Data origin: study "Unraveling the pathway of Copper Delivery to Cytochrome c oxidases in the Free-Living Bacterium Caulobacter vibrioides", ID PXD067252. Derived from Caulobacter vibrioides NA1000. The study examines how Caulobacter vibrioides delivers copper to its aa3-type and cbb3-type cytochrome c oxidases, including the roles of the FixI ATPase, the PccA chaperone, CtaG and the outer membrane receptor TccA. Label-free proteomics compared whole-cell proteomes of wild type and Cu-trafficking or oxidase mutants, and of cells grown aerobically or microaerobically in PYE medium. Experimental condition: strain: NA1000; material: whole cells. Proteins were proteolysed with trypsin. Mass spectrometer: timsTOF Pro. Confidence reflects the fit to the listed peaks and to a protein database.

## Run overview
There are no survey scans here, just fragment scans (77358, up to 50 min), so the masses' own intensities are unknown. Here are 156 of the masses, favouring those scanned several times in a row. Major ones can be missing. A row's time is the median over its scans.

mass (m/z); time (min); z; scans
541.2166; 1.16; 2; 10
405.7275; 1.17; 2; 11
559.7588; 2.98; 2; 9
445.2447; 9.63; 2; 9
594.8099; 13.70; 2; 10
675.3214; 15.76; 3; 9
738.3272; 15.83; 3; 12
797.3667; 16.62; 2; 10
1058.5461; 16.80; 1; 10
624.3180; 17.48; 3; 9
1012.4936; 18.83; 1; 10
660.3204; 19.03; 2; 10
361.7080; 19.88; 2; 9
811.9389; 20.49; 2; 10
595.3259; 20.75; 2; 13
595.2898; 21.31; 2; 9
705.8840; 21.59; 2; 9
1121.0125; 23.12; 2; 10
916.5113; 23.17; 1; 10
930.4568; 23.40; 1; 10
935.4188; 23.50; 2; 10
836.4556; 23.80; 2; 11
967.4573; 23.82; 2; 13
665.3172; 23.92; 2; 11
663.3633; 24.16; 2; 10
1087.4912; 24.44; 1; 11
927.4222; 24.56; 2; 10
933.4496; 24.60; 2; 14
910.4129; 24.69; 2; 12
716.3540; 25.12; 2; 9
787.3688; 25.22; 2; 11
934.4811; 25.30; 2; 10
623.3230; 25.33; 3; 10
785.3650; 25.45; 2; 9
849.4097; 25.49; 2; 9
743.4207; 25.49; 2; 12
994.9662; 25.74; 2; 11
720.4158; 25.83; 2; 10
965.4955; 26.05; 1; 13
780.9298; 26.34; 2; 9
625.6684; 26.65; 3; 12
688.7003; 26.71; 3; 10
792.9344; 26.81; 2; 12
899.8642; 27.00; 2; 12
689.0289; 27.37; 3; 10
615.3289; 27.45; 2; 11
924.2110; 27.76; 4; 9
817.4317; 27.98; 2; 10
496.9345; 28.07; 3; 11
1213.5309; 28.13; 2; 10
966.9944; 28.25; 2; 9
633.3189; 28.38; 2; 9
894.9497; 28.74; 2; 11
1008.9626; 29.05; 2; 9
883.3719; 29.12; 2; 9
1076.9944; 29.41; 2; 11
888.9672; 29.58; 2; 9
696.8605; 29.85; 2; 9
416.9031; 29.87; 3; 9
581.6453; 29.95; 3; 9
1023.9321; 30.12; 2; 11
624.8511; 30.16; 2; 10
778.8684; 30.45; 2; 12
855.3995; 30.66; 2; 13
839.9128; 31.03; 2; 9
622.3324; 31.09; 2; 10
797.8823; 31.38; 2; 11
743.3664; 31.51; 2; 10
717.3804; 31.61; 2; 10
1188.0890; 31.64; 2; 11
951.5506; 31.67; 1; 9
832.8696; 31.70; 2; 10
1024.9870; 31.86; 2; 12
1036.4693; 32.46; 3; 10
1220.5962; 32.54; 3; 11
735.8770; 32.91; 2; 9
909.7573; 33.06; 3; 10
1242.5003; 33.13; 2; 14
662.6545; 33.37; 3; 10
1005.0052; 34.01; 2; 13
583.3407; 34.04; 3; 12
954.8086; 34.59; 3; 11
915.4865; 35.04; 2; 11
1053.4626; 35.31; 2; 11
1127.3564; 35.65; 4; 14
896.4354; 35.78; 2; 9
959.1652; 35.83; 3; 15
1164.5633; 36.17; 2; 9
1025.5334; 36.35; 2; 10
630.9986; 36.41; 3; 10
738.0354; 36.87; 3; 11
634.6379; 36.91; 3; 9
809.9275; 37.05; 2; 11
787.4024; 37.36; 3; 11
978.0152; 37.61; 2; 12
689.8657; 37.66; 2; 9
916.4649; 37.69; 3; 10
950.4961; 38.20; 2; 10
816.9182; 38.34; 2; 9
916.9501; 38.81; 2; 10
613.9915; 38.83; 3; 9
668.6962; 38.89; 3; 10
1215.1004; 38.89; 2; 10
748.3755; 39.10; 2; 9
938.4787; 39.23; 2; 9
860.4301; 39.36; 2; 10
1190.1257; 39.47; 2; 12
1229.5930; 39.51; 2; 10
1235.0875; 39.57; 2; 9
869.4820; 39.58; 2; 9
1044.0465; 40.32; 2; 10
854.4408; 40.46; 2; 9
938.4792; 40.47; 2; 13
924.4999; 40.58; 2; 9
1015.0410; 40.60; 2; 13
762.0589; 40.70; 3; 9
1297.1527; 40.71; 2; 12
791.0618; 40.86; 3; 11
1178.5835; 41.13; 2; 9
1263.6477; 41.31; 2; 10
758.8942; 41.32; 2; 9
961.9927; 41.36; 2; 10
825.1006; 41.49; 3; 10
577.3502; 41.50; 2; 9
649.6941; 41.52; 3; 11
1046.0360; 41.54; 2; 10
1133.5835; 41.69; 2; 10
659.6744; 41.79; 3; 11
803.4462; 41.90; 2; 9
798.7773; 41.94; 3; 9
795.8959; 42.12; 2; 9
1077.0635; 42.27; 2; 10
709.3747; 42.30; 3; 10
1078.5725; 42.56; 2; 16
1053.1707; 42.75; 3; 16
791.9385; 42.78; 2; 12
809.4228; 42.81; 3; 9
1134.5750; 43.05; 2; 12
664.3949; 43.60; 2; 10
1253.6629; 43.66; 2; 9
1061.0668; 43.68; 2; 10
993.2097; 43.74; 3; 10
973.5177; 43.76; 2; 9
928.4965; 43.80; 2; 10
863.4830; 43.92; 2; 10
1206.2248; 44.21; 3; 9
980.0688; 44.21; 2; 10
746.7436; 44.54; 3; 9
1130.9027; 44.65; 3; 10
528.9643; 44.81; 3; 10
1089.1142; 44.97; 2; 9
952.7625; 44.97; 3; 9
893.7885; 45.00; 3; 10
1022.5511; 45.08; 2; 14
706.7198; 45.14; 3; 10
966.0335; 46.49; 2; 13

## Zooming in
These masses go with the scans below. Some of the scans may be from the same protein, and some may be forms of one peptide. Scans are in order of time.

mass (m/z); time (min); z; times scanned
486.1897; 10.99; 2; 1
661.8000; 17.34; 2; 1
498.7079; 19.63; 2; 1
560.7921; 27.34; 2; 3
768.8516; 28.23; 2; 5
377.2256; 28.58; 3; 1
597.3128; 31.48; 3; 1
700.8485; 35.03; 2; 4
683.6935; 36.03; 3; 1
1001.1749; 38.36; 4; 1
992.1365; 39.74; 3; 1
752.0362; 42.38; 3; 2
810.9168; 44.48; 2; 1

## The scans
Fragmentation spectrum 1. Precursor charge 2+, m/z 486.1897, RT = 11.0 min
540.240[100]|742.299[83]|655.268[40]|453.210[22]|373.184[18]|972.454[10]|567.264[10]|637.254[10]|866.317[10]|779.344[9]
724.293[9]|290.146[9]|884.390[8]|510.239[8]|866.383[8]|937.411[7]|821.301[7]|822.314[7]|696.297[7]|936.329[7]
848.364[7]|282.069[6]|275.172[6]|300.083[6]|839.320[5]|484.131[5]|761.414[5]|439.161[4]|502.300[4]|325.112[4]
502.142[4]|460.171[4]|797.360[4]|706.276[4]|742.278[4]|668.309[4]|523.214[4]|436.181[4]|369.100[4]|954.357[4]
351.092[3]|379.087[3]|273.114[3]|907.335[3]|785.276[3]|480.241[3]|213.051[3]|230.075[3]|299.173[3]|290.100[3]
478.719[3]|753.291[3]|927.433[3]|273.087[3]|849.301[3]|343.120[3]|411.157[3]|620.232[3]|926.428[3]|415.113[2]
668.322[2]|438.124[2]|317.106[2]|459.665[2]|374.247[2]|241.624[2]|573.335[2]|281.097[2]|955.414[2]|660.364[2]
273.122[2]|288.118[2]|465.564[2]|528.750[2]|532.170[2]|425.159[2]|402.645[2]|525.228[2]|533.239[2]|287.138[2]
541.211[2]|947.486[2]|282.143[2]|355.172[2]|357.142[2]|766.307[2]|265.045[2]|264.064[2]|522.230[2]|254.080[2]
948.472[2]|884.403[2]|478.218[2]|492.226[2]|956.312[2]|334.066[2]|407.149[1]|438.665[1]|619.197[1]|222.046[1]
Candidate sequences:
* DNSDSYDR (secure, 99%)
Protein: NADH dehydrogenase (CCNA_01964, A0A0H3C8M7)
Matched peaks: 213.051 b2-NH3 | 230.075 b2 | 273.122 y2-NH3 | 290.100 internal SDS | 290.146 y2 | 300.083 b3-NH3 | 317.106 b3 | 415.113 b4-NH3 | 436.181 y3-NH3 | 453.210 y3 | 502.142 b5-NH3 | 522.230 y4-H2O | 523.214 y4-NH3 | 540.240 y4 | 637.254 y5-H2O | 655.268 y5 | 724.293 y6-H2O | 742.299 y6 | 839.320 y7-NH3

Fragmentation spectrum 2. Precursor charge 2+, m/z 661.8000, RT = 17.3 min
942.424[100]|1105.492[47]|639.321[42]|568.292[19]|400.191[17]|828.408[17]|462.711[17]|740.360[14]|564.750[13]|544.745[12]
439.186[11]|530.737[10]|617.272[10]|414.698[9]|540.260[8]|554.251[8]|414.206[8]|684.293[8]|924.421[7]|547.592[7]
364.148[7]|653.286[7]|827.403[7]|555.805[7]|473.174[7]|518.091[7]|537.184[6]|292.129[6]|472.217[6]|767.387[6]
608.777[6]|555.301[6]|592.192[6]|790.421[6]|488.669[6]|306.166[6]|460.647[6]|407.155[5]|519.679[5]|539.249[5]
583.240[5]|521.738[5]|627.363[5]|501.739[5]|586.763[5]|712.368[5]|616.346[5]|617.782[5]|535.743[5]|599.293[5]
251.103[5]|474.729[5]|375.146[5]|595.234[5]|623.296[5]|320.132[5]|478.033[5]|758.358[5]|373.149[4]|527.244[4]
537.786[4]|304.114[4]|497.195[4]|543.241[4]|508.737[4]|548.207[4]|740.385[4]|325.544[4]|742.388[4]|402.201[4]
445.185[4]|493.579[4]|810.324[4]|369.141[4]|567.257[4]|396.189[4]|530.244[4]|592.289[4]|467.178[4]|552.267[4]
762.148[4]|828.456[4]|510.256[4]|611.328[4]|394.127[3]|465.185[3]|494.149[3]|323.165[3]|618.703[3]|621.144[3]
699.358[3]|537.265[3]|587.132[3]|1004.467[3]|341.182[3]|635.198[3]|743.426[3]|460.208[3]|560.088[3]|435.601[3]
Candidate sequences:
* GGERPAATSDYQA (secure, 99%)
Protein: NADH dehydrogenase (CCNA_01964, A0A0H3C8M7)
Matched peaks: 292.129 internal YQ | 304.114 internal TSD | 341.182 internal PAAT | 364.148 y3-NH3 | 400.191 b4 | 407.155 internal DYQ | 414.206 b9^2 | 462.711 b10-H2O^2 | 467.178 internal TSDY | 540.260 y10^2 | 543.241 internal PAATSD | 544.745 b11-NH3^2 | 568.292 b6 | 583.240 y5 | 611.328 a7 | 617.272 b12^2 | 639.321 b7 | 653.286 prec-NH3^2 | 684.293 y6 | 740.360 b8 | 827.403 b9 | 924.421 b10-H2O | 942.424 b10 | 1105.492 b11

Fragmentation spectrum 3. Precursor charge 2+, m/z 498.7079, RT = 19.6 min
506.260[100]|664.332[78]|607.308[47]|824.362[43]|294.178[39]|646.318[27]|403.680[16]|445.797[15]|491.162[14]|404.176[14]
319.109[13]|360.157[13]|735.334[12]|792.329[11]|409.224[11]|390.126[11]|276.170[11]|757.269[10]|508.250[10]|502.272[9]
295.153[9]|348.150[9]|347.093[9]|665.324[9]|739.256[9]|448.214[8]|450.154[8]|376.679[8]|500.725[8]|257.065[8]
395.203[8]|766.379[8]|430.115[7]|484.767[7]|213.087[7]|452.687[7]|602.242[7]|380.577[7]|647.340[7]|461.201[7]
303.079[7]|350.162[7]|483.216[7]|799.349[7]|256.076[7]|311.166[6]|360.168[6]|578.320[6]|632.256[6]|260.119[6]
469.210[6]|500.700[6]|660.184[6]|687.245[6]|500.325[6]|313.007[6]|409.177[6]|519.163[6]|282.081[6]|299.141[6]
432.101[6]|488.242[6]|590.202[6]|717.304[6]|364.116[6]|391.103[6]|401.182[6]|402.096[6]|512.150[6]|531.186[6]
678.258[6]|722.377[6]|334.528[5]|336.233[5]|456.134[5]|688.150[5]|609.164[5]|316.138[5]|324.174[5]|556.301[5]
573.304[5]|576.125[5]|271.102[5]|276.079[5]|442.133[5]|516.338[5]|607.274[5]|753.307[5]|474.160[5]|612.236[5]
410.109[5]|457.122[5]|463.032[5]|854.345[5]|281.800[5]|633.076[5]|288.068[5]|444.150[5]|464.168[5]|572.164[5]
Candidate sequences:
* GDC(cam)GTPDFK (secure, 99%)
Protein: Superoxide dismutase [Cu-Zn] (sodC, P20379)
Matched peaks: 213.087 internal PD | 276.170 y2-H2O | 294.178 y2 | 295.153 y5-H2O^2 | 319.109 internal C(cam)GT | 360.157 internal PDF | 403.680 y7-H2O^2 | 404.176 y7-NH3^2 | 461.201 internal TPDF | 491.162 b5 | 506.260 y4 | 607.308 y5 | 646.318 y6-H2O | 664.332 y6 | 824.362 y7

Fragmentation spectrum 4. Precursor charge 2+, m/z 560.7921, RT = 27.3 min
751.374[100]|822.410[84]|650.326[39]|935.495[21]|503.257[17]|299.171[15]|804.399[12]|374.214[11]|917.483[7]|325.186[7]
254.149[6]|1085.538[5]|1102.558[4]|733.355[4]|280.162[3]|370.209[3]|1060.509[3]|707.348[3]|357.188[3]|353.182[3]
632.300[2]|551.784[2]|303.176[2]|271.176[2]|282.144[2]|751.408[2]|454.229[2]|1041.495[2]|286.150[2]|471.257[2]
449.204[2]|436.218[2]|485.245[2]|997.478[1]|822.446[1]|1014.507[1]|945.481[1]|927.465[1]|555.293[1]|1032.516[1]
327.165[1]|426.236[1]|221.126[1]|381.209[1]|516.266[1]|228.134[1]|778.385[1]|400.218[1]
Candidate sequences:
* ANLATFEAQR (secure, 99%)
Protein: Large ribosomal subunit protein bL9 (rplI, B8GVN4)
Matched peaks: 228.134 internal NL | 271.176 a3 | 282.144 b3-NH3 | 286.150 y2-NH3 | 299.171 b3 | 303.176 y2 | 353.182 b4-NH3 | 357.188 y3-NH3 | 370.209 b4 | 374.214 y3 | 400.218 internal NLAT | 449.204 internal ATFE | 454.229 b5-NH3 | 471.257 b5 | 485.245 y4-H2O | 503.257 y4 | 516.266 y9-H2O^2 | 551.784 prec-H2O^2 | 650.326 y5 | 751.374 y6 | 804.399 y7-H2O | 822.410 y7 | 917.483 y8-H2O | 935.495 y8 | 1032.516 y9-NH3

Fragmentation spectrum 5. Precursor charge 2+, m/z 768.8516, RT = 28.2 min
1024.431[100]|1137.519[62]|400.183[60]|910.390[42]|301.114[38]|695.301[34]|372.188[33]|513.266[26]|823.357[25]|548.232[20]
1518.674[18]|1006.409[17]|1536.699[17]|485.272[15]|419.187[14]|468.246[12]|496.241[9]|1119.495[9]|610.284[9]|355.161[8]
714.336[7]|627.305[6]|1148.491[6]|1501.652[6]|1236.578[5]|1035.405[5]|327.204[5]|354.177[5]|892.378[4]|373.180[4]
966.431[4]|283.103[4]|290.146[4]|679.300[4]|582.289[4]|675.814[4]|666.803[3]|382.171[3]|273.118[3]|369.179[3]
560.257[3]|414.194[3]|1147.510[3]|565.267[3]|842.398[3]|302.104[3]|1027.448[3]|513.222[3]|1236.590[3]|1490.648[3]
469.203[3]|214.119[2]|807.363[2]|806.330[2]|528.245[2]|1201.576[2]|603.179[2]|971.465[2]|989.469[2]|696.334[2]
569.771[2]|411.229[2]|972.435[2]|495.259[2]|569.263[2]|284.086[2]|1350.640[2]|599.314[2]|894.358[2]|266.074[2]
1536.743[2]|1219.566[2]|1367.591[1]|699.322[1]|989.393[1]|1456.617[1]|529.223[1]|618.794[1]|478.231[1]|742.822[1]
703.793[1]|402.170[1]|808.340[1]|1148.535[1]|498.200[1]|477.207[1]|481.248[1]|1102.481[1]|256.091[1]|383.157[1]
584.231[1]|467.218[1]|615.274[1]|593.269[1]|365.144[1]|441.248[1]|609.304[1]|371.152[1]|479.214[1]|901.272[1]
Candidate sequences:
* GENVINSQFEEDR (secure, 99%)
Protein: Large ribosomal subunit protein bL9 (rplI, B8GVN4)
Matched peaks: 214.119 internal NV | 273.118 a3 | 283.103 b3-H2O | 284.086 b3-NH3 | 290.146 y2 | 301.114 b3 | 327.204 internal NVI | 372.188 a4 | 382.171 b4-H2O | 383.157 b4-NH3 | 400.183 b4 | 419.187 y3 | 441.248 internal NVIN | 477.207 internal NSQF | 485.272 a5 | 495.259 b5-H2O | 496.241 b5-NH3 | 513.266 b5 | 548.232 y4 | 560.257 y9-H2O^2 | 569.263 y9^2 | 599.314 a6 | 609.304 b6-H2O | 610.284 b6-NH3 | 618.794 y10^2 | 627.305 b6 | 675.814 y11^2 | 695.301 y5 | 696.334 b7-H2O | 714.336 b7 | 806.330 y6-NH3 | 823.357 y6 | 842.398 b8 | 892.378 y7-H2O | 910.390 y7 | 971.465 b9-H2O | 972.435 b9-NH3 | 989.469 b9 | 1024.431 y8 | 1119.495 y9-H2O | 1137.519 y9 | 1219.566 y10-NH3 | 1236.590 y10 | 1350.640 y11 | 1536.699 prec

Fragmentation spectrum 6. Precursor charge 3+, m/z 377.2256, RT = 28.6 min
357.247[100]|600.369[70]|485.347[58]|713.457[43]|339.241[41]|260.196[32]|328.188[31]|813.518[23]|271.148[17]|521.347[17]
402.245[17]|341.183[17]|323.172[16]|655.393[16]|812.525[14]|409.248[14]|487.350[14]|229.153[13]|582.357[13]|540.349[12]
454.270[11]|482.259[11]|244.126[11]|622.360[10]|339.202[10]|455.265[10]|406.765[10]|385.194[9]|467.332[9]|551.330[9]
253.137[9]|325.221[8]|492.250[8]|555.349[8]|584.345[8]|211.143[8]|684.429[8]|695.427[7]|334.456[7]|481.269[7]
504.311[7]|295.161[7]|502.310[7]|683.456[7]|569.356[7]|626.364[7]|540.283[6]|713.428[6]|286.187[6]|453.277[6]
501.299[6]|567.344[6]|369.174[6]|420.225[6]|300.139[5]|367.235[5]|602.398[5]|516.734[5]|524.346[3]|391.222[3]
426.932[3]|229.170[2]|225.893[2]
Candidate sequences:
* SMVVLDKPIK (secure, 99%)
Protein: Large ribosomal subunit protein bL9 (rplI, B8GVN4)
Matched peaks: 260.196 y2 | 300.139 b3-H2O | 328.188 internal VLD | 339.241 y3-H2O | 341.183 internal DKP | 357.247 y3 | 406.765 y7^2 | 467.332 y4-H2O | 485.347 y4 | 582.357 y5-H2O | 600.369 y5 | 713.457 y6 | 812.525 y7

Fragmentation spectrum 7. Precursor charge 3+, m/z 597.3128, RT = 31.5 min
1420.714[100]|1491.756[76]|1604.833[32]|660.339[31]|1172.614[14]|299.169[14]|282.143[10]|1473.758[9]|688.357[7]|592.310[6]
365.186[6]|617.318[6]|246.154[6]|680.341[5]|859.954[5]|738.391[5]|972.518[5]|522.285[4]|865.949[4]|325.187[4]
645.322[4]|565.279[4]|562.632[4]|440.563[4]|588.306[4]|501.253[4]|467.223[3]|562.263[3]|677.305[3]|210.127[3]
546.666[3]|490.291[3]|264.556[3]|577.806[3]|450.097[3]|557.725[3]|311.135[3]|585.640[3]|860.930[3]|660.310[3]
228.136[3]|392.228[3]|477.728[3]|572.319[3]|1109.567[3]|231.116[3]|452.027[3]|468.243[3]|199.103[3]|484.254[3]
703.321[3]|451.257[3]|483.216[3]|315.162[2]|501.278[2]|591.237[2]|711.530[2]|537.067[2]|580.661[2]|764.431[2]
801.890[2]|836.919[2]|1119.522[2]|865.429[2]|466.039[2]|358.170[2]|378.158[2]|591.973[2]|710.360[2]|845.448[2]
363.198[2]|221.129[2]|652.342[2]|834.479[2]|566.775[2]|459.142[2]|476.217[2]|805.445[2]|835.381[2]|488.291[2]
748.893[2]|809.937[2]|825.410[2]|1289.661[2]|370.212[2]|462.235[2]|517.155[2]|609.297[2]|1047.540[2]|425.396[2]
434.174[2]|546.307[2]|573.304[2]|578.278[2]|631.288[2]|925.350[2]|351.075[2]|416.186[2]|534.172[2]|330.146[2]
Compared with scan 4, this peptide measures about 669.35 Da heavier. The peaks in common include that scan's b3 and b4. Moved by the same mass: that scan's y2 to 972.518 (y8 here), y4 to 1172.614 (y10 here), y6 to 1420.714 (y12 here), y7 to 1491.756 (y13 here), y8 to 1604.833 (y14 here).
Candidate sequences:
* ANLATFEAQRAEIEAR (secure, 99%)
Protein: Large ribosomal subunit protein bL9 (rplI, B8GVN4)
Matched peaks: 228.136 internal NL | 246.154 y2 | 282.143 b3-NH3 | 299.169 b3 | 358.170 y3-NH3 | 370.212 b4 | 476.217 internal FEAQ | 488.291 y4 | 522.285 y9^2 | 577.806 y10-H2O^2 | 617.318 y5 | 660.339 y11^2 | 688.357 y6 | 859.954 y15^2 | 972.518 y8 | 1172.614 y10 | 1420.714 y12 | 1473.758 y13-H2O | 1491.756 y13 | 1604.833 y14

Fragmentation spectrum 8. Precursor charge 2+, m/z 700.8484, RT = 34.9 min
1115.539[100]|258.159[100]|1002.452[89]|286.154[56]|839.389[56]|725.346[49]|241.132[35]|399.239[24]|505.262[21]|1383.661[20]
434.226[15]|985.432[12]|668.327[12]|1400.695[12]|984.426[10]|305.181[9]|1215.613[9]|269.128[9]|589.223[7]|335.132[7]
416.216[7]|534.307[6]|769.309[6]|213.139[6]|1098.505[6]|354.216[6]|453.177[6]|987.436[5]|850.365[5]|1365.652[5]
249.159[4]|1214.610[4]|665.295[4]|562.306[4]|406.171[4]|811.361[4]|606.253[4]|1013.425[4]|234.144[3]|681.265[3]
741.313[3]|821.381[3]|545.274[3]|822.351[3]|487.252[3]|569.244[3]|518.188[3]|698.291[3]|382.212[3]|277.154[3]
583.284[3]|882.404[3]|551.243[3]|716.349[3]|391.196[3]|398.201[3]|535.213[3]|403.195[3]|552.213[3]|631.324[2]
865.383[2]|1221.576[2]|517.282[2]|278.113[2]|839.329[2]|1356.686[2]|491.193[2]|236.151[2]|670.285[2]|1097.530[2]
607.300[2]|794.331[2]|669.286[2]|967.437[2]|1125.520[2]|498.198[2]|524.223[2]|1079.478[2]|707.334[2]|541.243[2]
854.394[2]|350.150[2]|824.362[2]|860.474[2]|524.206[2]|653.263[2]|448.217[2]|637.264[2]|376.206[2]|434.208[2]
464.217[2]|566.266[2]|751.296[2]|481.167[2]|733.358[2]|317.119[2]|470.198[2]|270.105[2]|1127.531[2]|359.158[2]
Candidate sequences:
* WVIYNGYAEASK (secure, 99%)
Protein: NADH dehydrogenase (CCNA_01964, A0A0H3C8M7)
Matched peaks: 234.144 y2 | 249.159 internal IY-CO | 258.159 a2 | 277.154 internal IY | 278.113 internal YN | 286.154 b2 | 305.181 y3 | 359.158 internal AEAS | 391.196 internal IYN | 399.239 b3 | 406.171 internal NGYA | 416.216 y4-H2O | 434.226 y4 | 448.217 internal IYNG | 487.252 y5-H2O | 498.198 internal YNGY | 505.262 y5 | 534.307 a4 | 562.306 b4 | 668.327 y6 | 707.334 y7-H2O | 716.349 b6-NH3 | 725.346 y7 | 733.358 b6 | 821.381 y8-H2O | 822.351 y8-NH3 | 839.389 y8 | 984.426 y9-H2O | 985.432 y9-NH3 | 1002.452 y9 | 1079.478 b9-NH3 | 1097.530 y10-H2O | 1098.505 y10-NH3 | 1115.539 y10 | 1214.610 y11

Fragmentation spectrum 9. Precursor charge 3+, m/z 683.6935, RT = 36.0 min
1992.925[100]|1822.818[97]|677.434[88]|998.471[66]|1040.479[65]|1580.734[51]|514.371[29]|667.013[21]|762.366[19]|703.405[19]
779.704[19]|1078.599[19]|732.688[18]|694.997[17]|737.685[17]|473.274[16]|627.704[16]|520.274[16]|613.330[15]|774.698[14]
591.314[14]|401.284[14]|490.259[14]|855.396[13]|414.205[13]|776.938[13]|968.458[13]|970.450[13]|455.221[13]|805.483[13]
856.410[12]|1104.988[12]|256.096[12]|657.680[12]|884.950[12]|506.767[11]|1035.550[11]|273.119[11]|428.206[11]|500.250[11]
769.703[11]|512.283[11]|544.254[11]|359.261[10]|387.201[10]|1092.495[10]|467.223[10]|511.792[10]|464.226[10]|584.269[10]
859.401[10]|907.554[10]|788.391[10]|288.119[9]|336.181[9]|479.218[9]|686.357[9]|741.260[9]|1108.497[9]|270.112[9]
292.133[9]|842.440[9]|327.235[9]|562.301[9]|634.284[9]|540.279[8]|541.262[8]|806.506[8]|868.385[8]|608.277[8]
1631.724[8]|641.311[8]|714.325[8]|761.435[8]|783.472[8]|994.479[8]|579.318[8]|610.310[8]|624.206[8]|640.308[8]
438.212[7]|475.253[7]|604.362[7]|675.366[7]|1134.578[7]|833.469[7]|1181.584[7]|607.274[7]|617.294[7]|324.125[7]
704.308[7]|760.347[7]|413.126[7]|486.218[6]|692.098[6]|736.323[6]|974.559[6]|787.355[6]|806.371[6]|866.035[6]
Candidate sequences:
* ESAAKNGEALDGTQYILIR (probable, 90%)
Protein: Large ribosomal subunit protein bL9 (rplI, B8GVN4)
Matched peaks: 270.112 b3-H2O | 288.119 b3 | 401.284 y3 | 473.274 y8-H2O^2 | 514.371 y4 | 584.269 b6-NH3 | 640.308 b7-H2O | 677.434 y5 | 787.355 b8 | 805.483 y6 | 1078.599 y9 | 1631.724 b16-NH3

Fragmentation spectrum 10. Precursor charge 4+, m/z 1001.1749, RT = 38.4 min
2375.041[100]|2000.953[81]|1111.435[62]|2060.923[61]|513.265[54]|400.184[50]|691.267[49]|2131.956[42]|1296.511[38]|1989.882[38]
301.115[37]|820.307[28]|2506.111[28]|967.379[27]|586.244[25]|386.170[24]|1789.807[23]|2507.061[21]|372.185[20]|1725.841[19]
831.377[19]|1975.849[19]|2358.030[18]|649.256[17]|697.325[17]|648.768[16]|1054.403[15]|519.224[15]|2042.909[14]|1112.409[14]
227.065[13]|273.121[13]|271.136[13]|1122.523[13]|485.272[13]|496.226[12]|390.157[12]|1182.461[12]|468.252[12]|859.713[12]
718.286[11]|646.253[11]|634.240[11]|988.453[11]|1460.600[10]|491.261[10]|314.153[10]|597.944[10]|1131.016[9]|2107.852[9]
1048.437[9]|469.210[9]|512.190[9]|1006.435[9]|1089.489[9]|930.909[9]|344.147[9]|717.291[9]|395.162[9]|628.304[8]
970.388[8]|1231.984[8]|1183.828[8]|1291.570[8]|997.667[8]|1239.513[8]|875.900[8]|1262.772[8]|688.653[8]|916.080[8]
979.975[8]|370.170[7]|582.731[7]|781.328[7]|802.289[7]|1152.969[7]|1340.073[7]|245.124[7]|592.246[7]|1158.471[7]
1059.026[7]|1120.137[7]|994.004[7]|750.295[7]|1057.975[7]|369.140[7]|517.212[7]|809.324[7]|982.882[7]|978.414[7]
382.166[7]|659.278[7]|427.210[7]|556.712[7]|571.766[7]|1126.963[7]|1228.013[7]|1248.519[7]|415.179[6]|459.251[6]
Relative to scan 5, the neutral mass is about 2464.98 Da heavier. Recurring here: that scan's b3, b4 and b5.
Candidate sequences:
* GENVINSQFEEDRAAEAEAAQDMAEGGAGSFEGDHYEA (secure, 99%)
Protein: Large ribosomal subunit protein bL9 (rplI, B8GVN4)
Matched peaks: 273.121 a3 | 301.115 b3 | 382.166 y3 | 386.170 internal AAQD | 400.184 b4 | 485.272 a5 | 513.265 b5 | 519.224 y4 | 582.731 y11-H2O^2 | 634.240 y5 | 648.768 y13^2 | 691.267 y6 | 697.325 b7-NH3 | 802.289 y7-H2O | 820.307 y7 | 930.909 b17^2 | 967.379 y8 | 1054.403 y9 | 1057.975 b20-NH3^2 | 1111.435 y10 | 1182.461 y11 | 1239.513 y12 | 1296.511 y13 | 1789.807 b16 | 1989.882 b18 | 2042.909 b19-H2O | 2060.923 b19 | 2131.956 b20 | 2358.030 b22-NH3 | 2375.041 b22 | 2506.111 b23

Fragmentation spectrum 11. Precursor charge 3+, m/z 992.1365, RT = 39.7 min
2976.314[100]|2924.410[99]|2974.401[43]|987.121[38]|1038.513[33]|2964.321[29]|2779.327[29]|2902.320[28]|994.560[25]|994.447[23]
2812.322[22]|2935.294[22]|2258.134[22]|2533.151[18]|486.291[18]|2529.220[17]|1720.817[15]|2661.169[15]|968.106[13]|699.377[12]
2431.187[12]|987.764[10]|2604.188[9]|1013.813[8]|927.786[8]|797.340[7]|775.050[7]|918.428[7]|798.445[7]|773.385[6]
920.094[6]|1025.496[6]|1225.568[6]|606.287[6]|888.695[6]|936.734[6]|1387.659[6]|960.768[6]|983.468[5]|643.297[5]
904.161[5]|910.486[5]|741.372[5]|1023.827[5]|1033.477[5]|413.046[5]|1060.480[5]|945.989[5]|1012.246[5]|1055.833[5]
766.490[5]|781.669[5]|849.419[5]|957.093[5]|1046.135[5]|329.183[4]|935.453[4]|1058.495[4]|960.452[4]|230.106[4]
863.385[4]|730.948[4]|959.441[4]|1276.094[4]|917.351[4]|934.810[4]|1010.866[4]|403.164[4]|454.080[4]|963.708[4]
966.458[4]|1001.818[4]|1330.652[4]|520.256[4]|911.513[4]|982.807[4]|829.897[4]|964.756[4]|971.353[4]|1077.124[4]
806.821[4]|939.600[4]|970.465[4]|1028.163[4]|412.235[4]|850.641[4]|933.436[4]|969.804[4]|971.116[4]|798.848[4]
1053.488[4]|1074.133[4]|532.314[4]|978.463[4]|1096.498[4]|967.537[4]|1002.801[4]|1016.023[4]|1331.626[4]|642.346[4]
Candidate sequences:
* VTIGASDFSLDHYSLNDTPDGAPDPELK (probable, 90%)
Protein: Glucosylceramidase (CCNA_01833, A0A0H3C8X1)
Matched peaks: 486.291 y4 | 741.372 y14^2 | 773.385 b8-H2O | 918.428 b17^2 | 960.452 b18-NH3^2 | 1038.513 y10 | 1225.568 b12-H2O | 1387.659 y26^2 | 1720.817 b16 | 2533.151 y23 | 2604.188 y24 | 2661.169 y25 | 2974.401 prec

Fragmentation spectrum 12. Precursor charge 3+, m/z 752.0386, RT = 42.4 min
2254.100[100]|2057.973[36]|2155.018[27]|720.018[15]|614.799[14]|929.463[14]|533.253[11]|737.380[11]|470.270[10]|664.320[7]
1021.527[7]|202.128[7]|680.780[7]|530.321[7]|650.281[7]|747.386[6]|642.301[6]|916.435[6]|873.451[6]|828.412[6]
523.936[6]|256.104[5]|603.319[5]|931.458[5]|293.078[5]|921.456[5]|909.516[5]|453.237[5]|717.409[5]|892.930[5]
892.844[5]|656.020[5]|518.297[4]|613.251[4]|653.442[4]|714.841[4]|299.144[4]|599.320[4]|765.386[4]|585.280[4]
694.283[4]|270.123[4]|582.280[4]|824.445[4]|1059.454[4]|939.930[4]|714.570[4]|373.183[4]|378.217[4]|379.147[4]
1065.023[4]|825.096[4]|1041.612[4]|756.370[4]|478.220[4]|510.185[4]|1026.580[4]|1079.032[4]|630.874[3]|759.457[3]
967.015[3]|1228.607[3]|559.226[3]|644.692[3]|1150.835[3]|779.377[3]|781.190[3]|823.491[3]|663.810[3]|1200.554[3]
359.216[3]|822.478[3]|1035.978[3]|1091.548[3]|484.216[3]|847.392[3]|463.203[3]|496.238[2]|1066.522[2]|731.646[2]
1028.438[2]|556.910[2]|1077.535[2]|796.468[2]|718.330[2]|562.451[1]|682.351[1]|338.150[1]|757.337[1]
Candidate sequences:
* VPAEWSGWLHYTLDEPPTR (probable, 90%)
Protein: NADH dehydrogenase (CCNA_01964, A0A0H3C8M7)
Matched peaks: 453.237 y4-NH3 | 470.270 y4 | 582.280 b10^2 | 599.320 y5 | 614.799 y10^2 | 663.810 b11^2 | 828.412 b14^2 | 892.930 b15^2 | 929.463 y15^2 | 1091.548 y9 | 1228.607 y10 | 2057.973 y17 | 2155.018 y18 | 2254.100 prec

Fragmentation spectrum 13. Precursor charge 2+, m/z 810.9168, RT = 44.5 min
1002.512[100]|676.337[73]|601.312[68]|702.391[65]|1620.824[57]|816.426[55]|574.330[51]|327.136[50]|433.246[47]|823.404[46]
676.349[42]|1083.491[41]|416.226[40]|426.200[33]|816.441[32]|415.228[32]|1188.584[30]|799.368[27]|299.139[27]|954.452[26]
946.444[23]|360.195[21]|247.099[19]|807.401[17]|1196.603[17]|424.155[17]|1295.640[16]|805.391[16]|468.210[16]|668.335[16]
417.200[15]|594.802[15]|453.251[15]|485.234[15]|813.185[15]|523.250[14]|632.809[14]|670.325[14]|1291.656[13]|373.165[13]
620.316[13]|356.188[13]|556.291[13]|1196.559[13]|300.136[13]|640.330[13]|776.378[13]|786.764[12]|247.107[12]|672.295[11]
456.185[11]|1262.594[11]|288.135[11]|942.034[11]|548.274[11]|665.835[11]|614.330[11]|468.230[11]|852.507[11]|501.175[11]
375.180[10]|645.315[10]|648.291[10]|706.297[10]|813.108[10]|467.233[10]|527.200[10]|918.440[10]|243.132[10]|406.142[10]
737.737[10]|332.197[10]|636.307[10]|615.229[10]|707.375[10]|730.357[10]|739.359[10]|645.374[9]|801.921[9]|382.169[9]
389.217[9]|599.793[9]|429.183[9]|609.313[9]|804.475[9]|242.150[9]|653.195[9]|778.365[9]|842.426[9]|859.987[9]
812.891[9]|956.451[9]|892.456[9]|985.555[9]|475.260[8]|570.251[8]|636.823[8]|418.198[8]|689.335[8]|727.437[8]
Candidate sequences:
* AIFTWWNGATLGQR (secure, 99%)
Protein: NADH dehydrogenase (CCNA_01964, A0A0H3C8M7)
Matched peaks: 332.197 b3 | 360.195 y3 | 415.228 b4-H2O | 433.246 b4 | 574.330 y5 | 594.802 y10^2 | 601.312 b5-H2O | 636.307 y11-H2O^2 | 645.315 y11^2 | 645.374 y6 | 702.391 y7 | 801.921 prec-H2O^2 | 805.391 b6 | 816.426 y8 | 1002.512 y9 | 1188.584 y10 | 1620.824 prec
Probably co-isolated: YYVLEMFPYPSGR/2 at m/z 811.39, with 327.136 b2 | 416.226 y4 | 426.200 b3 | 676.337 y6 | 799.368 b6 | 823.404 y7 | 954.452 y8 | 1083.491 y9 | 1295.640 y11

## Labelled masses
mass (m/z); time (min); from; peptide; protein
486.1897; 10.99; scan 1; DNSDSYDR; NADH dehydrogenase (A0A0H3C8M7)
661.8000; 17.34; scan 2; GGERPAATSDYQA; NADH dehydrogenase (A0A0H3C8M7)
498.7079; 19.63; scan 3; GDC(cam)GTPDFK; sodC
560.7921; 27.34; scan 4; ANLATFEAQR; rplI
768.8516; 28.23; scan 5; GENVINSQFEEDR; rplI
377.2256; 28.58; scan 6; SMVVLDKPIK; rplI
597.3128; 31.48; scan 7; ANLATFEAQRAEIEAR; rplI
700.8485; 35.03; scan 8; WVIYNGYAEASK; NADH dehydrogenase (A0A0H3C8M7)
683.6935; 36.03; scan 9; ESAAKNGEALDGTQYILIR; rplI
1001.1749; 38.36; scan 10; GENVINSQFEEDRAAEAEAAQDMAEGGAGSFEGDHYEA; rplI
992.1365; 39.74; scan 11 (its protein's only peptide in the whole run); VTIGASDFSLDHYSLNDTPDGAPDPELK; Glucosylceramidase (A0A0H3C8X1) (rests on one peptide)
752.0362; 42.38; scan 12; VPAEWSGWLHYTLDEPPTR; NADH dehydrogenase (A0A0H3C8M7)
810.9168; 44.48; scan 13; AIFTWWNGATLGQR; NADH dehydrogenase (A0A0H3C8M7)

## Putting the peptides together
- Scans 1, 2, 8, 12 and 13: 5 peptides of NADH dehydrogenase (CCNA_01964, A0A0H3C8M7). These scans cover residues 4-17, 41-48, 53-83 and 115-127 of its 131 residues.
- Scans 4, 5, 6, 7, 9 and 10: 6 peptides of Large ribosomal subunit protein bL9 (rplI, B8GVN4). These scans cover residues 42-57, 63-81, 112-121 and 157-194 of its 194 residues.